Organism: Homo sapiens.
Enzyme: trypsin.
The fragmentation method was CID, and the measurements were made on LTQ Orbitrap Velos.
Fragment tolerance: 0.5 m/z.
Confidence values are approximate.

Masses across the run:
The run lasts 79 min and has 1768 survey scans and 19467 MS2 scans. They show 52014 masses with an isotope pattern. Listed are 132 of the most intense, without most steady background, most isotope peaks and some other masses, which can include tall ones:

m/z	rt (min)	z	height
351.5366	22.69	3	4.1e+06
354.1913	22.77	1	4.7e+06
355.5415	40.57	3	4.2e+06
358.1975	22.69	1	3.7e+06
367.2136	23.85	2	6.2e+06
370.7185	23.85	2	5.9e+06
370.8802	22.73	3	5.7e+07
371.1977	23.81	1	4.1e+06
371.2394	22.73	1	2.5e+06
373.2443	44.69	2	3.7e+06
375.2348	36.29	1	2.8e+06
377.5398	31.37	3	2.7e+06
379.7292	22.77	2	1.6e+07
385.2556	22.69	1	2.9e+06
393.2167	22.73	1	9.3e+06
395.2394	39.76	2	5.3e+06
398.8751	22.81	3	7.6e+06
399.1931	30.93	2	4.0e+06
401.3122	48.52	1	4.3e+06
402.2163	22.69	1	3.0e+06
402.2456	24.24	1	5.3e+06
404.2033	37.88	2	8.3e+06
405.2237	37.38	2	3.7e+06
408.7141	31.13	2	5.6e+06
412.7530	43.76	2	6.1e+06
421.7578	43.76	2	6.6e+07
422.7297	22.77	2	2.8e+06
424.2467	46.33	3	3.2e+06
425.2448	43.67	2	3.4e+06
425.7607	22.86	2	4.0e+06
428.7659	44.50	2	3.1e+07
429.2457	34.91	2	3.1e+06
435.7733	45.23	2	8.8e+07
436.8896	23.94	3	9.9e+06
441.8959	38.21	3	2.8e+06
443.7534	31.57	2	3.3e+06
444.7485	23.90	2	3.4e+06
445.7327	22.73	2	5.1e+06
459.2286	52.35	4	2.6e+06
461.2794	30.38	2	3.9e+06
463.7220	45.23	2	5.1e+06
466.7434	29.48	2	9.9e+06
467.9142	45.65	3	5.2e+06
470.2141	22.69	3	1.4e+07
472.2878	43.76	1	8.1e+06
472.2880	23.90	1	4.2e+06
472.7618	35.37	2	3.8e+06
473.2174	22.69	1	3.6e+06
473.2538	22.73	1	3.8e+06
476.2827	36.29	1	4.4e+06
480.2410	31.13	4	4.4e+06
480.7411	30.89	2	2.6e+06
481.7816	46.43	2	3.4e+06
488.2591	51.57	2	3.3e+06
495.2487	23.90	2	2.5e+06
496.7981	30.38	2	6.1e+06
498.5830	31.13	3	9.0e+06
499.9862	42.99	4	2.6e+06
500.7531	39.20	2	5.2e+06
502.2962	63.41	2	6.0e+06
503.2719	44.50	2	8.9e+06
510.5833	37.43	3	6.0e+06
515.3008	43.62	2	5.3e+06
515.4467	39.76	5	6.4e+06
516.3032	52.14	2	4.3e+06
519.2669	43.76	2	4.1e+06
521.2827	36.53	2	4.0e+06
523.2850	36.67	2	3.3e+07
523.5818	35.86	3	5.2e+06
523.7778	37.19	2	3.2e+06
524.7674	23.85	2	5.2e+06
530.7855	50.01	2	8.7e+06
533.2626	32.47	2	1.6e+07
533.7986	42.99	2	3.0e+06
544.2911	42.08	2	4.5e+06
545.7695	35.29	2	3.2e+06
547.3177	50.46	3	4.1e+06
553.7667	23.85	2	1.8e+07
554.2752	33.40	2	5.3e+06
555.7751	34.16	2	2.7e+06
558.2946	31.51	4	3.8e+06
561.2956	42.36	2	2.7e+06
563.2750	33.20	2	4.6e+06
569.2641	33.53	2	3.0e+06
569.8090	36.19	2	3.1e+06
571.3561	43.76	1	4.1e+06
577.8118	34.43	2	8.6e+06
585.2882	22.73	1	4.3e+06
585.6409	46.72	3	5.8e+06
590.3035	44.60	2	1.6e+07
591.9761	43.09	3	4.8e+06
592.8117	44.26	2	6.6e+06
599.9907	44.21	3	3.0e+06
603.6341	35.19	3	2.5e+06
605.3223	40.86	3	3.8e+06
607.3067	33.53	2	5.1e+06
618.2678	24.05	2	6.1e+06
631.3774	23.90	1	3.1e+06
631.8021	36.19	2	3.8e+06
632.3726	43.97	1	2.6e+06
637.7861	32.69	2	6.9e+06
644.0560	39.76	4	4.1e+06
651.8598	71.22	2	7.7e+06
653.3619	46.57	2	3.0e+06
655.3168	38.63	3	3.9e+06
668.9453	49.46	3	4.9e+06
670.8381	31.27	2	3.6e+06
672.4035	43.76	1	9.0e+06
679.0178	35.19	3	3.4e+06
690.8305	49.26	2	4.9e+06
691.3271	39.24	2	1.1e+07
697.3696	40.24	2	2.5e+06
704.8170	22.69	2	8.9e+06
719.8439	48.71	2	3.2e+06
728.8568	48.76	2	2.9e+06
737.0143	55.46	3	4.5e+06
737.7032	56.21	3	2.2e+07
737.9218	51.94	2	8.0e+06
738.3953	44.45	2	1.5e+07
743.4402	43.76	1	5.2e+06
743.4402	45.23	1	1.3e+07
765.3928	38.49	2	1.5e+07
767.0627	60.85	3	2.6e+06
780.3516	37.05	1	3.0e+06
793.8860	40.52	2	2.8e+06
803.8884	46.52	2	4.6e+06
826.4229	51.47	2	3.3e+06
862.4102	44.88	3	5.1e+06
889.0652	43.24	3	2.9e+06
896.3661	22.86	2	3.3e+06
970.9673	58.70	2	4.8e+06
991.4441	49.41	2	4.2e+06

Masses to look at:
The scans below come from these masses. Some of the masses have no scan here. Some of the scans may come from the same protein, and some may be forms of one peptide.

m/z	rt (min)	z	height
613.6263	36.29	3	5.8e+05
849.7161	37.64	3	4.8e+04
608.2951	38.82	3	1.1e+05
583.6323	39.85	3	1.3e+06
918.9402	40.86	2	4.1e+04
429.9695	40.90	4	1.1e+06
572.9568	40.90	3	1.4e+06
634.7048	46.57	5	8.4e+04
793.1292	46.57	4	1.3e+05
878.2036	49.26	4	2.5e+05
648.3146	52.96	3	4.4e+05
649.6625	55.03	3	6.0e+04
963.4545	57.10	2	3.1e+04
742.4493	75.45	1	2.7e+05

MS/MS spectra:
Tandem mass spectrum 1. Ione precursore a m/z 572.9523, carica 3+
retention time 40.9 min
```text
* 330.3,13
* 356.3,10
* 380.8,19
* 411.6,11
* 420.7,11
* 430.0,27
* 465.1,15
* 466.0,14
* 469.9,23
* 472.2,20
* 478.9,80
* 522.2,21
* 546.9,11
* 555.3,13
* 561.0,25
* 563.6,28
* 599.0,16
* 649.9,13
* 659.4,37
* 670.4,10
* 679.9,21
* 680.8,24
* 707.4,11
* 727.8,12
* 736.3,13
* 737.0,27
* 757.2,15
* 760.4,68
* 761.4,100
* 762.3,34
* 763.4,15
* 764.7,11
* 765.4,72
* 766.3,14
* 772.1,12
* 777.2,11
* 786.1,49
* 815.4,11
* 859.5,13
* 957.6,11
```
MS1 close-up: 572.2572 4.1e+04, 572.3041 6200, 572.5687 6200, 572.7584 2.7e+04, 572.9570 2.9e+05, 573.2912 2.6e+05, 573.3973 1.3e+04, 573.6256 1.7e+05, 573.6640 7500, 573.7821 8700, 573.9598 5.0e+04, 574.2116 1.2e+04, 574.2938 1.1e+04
Candidates:
1. STDDRGEPVTHYLVK 99%
Protein: Chromodomain-helicase-DNA-binding protein 7 (CHD7, Q9P2D1)
Annotation: 522.2 [y4+], 659.4 [y5+ +H], 330.3 [y5++], 760.4 [y6+ +T], 859.5 [y7+ +V], 478.9 [y8++ +P], 649.9 [y11++ +RGE], 707.4 [y12++ +D], 764.7 [y13++ +D], 815.4 [y14++ +T], 761.4 [b7+], 679.9 [b12++], 736.3 [b13++ +L], 786.1 [b14++ +V], 420.7 [b8-H2O++], 430.0 [b8++ or y7++], 762.3 [b7+ iso1]

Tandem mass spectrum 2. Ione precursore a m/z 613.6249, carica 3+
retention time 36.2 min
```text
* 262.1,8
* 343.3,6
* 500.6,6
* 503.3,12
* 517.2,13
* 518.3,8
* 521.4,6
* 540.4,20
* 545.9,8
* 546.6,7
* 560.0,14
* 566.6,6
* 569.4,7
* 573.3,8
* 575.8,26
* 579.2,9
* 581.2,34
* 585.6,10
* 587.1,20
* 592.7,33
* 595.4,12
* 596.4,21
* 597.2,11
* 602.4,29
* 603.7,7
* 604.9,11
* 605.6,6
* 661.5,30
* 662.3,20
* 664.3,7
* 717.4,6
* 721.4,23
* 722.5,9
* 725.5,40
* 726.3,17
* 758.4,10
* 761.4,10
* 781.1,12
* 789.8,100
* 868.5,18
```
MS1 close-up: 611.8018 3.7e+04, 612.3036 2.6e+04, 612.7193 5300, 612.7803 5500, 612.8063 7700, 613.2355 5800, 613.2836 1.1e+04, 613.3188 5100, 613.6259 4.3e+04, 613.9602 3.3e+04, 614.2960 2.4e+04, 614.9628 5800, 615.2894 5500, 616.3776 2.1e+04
Candidates:
1. NM(ox)QQSRPFIGM(ox)SSAPR 99%
Protein: Chromodomain-helicase-DNA-binding protein 7 (CHD7, Q9P2D1)
Annotation: 343.3 [y3+ +APR], 517.2 [y5+ +SS], 664.3 [y6+ +M(ox)], 721.4 [y7+ +G], 661.5 [y12++], 725.5 [y13++ +Q], 789.8 [y14++ +Q], 575.8 [y15+++ +M(ox)], 262.1 [b2+ +NM(ox)], 761.4 [b6+], 503.3 [b8++ +PF], 560.0 [b9++ +I], 722.5 [y7+ iso1]

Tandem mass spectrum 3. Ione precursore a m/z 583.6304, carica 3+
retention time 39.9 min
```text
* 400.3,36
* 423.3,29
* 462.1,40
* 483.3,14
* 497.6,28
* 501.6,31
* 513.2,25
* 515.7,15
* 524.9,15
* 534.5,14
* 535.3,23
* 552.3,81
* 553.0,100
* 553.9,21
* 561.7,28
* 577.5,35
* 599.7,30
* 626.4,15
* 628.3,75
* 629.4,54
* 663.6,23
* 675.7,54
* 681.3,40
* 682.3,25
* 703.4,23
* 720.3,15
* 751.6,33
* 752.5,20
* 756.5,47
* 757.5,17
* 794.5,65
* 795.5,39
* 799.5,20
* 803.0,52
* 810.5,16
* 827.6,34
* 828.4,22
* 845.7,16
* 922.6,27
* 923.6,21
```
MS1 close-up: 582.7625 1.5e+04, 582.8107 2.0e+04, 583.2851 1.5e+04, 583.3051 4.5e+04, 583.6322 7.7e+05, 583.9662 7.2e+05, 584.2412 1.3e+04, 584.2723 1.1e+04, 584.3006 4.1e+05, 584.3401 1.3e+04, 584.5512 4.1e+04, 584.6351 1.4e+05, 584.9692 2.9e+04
Candidates:
1. RQDIDQAKIEEFEK 99%
Protein: Chromodomain-helicase-DNA-binding protein 7 (CHD7, Q9P2D1)
Annotation: 423.3 [y3+ +FEK], 552.3 [y4+ +E], 681.3 [y5+ +E], 794.5 [y6+ +I], 922.6 [y7+ +K], 462.1 [y7++], 497.6 [y8++ +A], 561.7 [y9++ +Q], 675.7 [y11++ +ID], 400.3 [b3+ +RQD], 513.2 [b4+ +I], 628.3 [b5+ +D], 756.5 [b6+ +Q], 827.6 [b7+ +A], 599.7 [b10++ +KIE], 810.5 [b7-NH3+], 757.5 [b6+ iso1], 795.5 [y6+ iso1], 828.4 [b7+ iso1]

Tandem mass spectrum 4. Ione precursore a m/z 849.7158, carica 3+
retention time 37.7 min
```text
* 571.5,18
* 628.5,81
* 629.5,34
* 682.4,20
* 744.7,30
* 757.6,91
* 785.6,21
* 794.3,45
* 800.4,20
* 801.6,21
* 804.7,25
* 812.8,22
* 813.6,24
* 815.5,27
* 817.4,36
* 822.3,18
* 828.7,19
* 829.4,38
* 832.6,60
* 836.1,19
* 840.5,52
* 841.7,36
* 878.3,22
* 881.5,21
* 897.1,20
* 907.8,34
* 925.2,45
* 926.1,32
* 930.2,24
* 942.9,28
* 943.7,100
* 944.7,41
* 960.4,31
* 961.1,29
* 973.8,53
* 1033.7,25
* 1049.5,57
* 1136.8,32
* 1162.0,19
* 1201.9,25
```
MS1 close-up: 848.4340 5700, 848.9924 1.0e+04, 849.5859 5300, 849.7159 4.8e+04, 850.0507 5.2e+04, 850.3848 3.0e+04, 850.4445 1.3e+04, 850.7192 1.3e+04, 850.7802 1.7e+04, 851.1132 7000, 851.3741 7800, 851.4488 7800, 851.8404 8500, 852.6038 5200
Candidates:
1. DSPSNTSQSEQQESVDAEGPVVEK 99%
Protein: Chromodomain-helicase-DNA-binding protein 7 (CHD7, Q9P2D1)
Annotation: 571.5 [y5+], 628.5 [y6+ +G], 757.6 [y7+ +E], 828.7 [y8+ +A], 943.7 [y9+ +D], 930.2 [y17++], 973.8 [y18++ +S], 817.4 [b8+], 1033.7 [b10+ +SE], 1136.8 [b22++], 813.6 [y15-H2O++], 800.4 [b8-NH3+], 744.7 [b14-H2O++], 629.5 [y6+ iso1], 944.7 [y9+ iso1]

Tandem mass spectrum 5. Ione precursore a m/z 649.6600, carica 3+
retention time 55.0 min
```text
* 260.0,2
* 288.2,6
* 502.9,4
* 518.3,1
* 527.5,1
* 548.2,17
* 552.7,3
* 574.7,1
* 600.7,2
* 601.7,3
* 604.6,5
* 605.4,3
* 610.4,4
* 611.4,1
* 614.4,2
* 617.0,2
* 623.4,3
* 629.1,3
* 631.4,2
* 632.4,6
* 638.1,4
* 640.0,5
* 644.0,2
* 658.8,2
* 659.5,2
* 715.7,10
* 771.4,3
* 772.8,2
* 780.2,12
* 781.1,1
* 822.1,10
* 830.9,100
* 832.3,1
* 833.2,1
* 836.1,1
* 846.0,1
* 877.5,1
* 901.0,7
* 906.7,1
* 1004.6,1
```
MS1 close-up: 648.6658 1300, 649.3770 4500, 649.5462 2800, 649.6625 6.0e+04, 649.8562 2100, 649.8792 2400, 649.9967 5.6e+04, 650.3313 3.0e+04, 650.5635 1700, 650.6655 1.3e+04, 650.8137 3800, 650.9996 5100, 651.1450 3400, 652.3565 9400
Candidates:
1. TWTELNVVVYHGSQASR 99%
Protein: Chromodomain-helicase-DNA-binding protein 7 (CHD7, Q9P2D1)
Annotation: 548.2 [y5+], 502.9 [y9++], 552.7 [y10++ +V], 658.8 [y12++ +NV], 715.7 [y13++ +L], 780.2 [y14++ +E], 830.9 [y15++ +T], 288.2 [b2+ +TW], 644.0 [p-H2O+++]

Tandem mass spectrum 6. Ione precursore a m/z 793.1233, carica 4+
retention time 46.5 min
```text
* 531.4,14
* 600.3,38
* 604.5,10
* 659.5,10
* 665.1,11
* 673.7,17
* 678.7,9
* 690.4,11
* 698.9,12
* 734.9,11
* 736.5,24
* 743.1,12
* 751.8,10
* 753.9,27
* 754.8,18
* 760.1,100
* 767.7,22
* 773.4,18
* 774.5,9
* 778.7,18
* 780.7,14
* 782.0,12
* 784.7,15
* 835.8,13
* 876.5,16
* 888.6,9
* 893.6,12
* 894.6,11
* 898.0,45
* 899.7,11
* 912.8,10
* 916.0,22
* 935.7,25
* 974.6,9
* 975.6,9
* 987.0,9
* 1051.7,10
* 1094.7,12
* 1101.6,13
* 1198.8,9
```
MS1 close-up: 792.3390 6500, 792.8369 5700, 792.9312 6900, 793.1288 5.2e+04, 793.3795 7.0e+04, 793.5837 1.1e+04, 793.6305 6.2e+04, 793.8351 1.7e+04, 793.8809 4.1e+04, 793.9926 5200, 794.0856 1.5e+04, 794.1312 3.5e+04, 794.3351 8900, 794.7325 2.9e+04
Candidates:
1. NNHIVAEDPSKGFGKDDFPGGVDNQELNR 90%
Protein: Chromodomain-helicase-DNA-binding protein 7 (CHD7, Q9P2D1)
Annotation: 531.4 [y4+], 659.5 [y5+ +Q], 773.4 [y6+ +N], 888.6 [y7+ +D], 1101.6 [y10+ +GGV], 1198.8 [y11+ +P], 673.7 [y12++ +F], 760.1 [y21+++], 898.0 [y25+++], 778.7 [b7+], 893.6 [b8+ +D], 987.0 [b18++], 876.5 [b8-NH3+], 774.5 [y6+ iso1]

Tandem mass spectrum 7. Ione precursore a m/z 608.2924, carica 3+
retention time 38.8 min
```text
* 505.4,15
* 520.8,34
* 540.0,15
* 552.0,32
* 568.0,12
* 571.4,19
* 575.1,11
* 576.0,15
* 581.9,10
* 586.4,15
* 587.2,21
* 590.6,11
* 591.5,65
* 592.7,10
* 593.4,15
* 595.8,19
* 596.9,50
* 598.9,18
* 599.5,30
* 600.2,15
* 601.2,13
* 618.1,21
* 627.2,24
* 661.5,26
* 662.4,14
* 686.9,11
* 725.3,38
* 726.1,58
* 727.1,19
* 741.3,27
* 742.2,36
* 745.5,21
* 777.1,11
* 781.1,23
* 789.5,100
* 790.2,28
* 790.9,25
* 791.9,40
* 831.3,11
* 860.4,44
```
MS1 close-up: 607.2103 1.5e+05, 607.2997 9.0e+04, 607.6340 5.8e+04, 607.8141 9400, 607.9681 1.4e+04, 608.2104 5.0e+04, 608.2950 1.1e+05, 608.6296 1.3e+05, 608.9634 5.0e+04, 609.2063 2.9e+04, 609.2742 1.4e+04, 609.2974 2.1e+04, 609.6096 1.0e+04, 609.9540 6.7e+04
Against scan 2, the neutral mass is about 16.00 Da lighter. Recurring here: scan 2's y12++, y13++ and y14++. Moved by the same mass, divided by the ion's charge: that scan's b6+ to 745.5, b9++ to 552.0.
Candidates:
1. NMQQSRPFIGM(ox)SSAPR 90%
Protein: Chromodomain-helicase-DNA-binding protein 7 (CHD7, Q9P2D1)
Annotation: 540.0 [y10++], 618.1 [y11++ +R], 661.5 [y12++ +S], 725.3 [y13++ +Q], 789.5 [y14++ +Q], 745.5 [b6+], 552.0 [b9++ +PFI]

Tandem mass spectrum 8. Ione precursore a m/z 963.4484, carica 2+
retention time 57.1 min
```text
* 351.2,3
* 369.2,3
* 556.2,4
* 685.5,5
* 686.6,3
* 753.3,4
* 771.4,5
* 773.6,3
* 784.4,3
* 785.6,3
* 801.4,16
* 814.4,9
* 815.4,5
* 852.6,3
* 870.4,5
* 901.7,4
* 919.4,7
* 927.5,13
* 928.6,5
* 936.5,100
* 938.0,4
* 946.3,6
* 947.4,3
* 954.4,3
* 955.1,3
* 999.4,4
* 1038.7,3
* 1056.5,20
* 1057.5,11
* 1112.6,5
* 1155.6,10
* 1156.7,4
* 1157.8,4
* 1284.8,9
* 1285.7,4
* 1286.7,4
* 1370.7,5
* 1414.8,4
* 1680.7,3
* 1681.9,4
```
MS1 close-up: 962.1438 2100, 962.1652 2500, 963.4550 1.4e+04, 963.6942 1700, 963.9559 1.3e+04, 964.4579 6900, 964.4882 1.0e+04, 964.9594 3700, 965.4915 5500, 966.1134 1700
Candidates:
1. (pyro)-QKESGEEVEIEEFYVK 99%
Protein: Chromodomain-helicase-DNA-binding protein 7 (CHD7, Q9P2D1)
Annotation: 685.5 [y5+], 814.4 [y6+ +E], 927.5 [y7+ +I], 1056.5 [y8+ +E], 1155.6 [y9+ +V], 1284.8 [y10+ +E], 369.2 [b3+ +(pyro)-QKE], 771.4 [b7+], 870.4 [b8+ +V], 999.4 [b9+ +E], 1112.6 [b10+ +I], 1370.7 [b12+ +EE], 1680.7 [b14+ +FY], 351.2 [b3-H2O+], 753.3 [b7-H2O+], 815.4 [y6+ iso1], 928.6 [y7+ iso1], 1057.5 [y8+ iso1], 1156.7 [y9+ iso1], 1285.7 [y10+ iso1]

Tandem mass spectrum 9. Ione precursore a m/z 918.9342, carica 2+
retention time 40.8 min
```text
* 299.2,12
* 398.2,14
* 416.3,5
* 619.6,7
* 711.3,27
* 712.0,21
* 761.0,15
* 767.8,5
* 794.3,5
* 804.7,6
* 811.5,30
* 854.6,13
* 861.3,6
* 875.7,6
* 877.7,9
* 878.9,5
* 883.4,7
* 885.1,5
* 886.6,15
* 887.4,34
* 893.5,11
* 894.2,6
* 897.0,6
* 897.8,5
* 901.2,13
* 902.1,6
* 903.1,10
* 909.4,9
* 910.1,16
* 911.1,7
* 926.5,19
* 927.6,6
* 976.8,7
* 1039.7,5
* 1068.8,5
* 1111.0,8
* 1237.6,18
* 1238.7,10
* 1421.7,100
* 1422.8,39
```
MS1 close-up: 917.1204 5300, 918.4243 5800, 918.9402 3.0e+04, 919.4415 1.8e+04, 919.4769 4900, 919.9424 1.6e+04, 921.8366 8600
Candidates:
1. SQTVPSPTIN(deam)NSGQYSR 55%
2. SQTVPSPTINN(deam)SGQYSR 20%
3. SQTVPSPTINNSGQ(deam)YSR 10%
Protein: Chromodomain-helicase-DNA-binding protein 7 (CHD7, Q9P2D1)
Annotation for the first candidate: 926.5 [y8+], 1039.7 [y9+ +I], 1237.6 [y11+ +PT], 619.6 [y11++], 1421.7 [y13+ +PS], 711.3 [y13++], 761.0 [y14++ +V], 875.7 [y16++ +QT], 416.3 [b4+], 794.3 [y7-NH3+], 909.4 [y8-NH3+], 299.2 [b3-H2O+], 398.2 [b4-H2O+], 893.5 [b9-H2O+], 883.4 [a9+], 811.5 [y7+ or y15++], 910.1 [p-H2O++], 927.6 [y8+ iso1], 1238.7 [y11+ iso1], 1422.8 [y13+ iso1]

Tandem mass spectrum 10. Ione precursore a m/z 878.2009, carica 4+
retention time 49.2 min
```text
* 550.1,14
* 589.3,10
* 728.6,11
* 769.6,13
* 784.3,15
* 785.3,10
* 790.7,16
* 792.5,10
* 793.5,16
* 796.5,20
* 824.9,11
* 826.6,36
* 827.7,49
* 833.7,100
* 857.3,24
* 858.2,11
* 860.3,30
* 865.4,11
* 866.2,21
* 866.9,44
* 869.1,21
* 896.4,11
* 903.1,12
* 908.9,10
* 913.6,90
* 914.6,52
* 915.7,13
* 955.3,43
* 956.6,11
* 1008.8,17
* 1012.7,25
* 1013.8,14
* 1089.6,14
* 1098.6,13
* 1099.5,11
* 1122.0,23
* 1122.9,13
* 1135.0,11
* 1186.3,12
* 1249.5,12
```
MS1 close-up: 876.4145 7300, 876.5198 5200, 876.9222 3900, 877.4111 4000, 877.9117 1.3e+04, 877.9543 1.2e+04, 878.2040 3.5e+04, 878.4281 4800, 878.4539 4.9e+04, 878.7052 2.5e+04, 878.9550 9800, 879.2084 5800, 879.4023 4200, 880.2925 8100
Candidates:
1. VPVHQHSPSEPFLEKPVPDM(ox)TQVSGPNAQLVK with an M+1 precursor 70%
2. VPVHQ(deam)HSPSEPFLEKPVPDM(ox)TQVSGPNAQLVK 15%
Protein: Chromodomain-helicase-DNA-binding protein 7 (CHD7, Q9P2D1)
Annotation for the first candidate: 769.6 [y7+], 826.6 [y8+ +G], 913.6 [y9+ +S], 1012.7 [y10+ +V], 1098.6 [b10+], 550.1 [b10++], 728.6 [b13++ +PFL], 857.3 [b15++ +EK], 955.3 [b17++ +PV], 1249.5 [b22++], 914.6 [y9+ iso1], 1013.8 [y10+ iso1], 1099.5 [b10+ iso1]

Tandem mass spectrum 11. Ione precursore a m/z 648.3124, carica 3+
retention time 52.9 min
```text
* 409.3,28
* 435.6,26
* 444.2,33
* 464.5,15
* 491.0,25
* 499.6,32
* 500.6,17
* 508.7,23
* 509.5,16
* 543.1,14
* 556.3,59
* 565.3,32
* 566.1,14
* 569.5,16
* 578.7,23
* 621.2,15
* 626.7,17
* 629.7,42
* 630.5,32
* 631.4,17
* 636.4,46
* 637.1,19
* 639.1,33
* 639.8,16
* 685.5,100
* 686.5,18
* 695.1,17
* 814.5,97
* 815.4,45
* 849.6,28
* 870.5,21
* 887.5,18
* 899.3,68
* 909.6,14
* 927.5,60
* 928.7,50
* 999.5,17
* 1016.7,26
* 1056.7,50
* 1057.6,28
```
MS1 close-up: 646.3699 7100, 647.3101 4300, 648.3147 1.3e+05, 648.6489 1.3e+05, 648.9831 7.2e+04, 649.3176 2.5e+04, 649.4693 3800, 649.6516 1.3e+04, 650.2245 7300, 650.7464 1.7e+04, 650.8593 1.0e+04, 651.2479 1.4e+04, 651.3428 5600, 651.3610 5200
Compared with scan 8, the neutral mass is about 17.03 Da heavier. Recurring here: that scan's y5+, y6+, y7+ and y8+. Moved by the same mass: that scan's b8+ to 887.5.
Candidates:
1. QKESGEEVEIEEFYVK 99%
Protein: Chromodomain-helicase-DNA-binding protein 7 (CHD7, Q9P2D1)
Annotation: 409.3 [y3+ +YVK], 556.3 [y4+ +F], 685.5 [y5+ +E], 814.5 [y6+ +E], 927.5 [y7+ +I], 464.5 [y7++], 1056.7 [y8+ +E], 578.7 [y9++ +V], 887.5 [b8+], 444.2 [b8++], 508.7 [b9++ +E], 565.3 [b10++ +I], 629.7 [b11++ +E], 849.6 [b14++ +EFY], 899.3 [b15++ +V], 909.6 [y7-H2O+], 569.5 [y9-H2O++], 870.5 [b8-NH3+], 999.5 [b9-NH3+], 686.5 [y5+ iso1], 815.4 [y6+ iso1], 1057.6 [y8+ iso1]

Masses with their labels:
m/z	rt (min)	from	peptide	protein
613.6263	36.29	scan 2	NM(ox)QQSRPFIGM(ox)SSAPR	CHD7
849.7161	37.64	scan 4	DSPSNTSQSEQQESVDAEGPVVEK	CHD7
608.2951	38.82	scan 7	NMQQSRPFIGM(ox)SSAPR	CHD7
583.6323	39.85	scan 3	RQDIDQAKIEEFEK	CHD7
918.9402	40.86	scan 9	SQTVPSPTIN(deam)NSGQYSR (site uncertain)	CHD7
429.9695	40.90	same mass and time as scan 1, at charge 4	STDDRGEPVTHYLVK	CHD7
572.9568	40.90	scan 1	STDDRGEPVTHYLVK	CHD7
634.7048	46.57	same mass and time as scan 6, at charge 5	NNHIVAEDPSKGFGKDDFPGGVDNQELNR	CHD7
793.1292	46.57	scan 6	NNHIVAEDPSKGFGKDDFPGGVDNQELNR	CHD7
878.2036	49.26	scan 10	VPVHQHSPSEPFLEKPVPDM(ox)TQVSGPNAQLVK with an M+1 precursor (modification uncertain)	CHD7
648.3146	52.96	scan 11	QKESGEEVEIEEFYVK	CHD7
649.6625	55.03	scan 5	TWTELNVVVYHGSQASR	CHD7
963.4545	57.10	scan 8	(pyro)-QKESGEEVEIEEFYVK	CHD7
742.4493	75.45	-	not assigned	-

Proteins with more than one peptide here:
- Scans 1, 2, 3, 4, 5, 6, 7, 8, 9, 10 and 11: 9 peptides of Chromodomain-helicase-DNA-binding protein 7 (CHD7, Q9P2D1). These scans cover residues 296-312, 454-469, 551-582, 603-631, 781-804, 814-829, 893-907, 921-934 and 1037-1053 of its 2997 residues.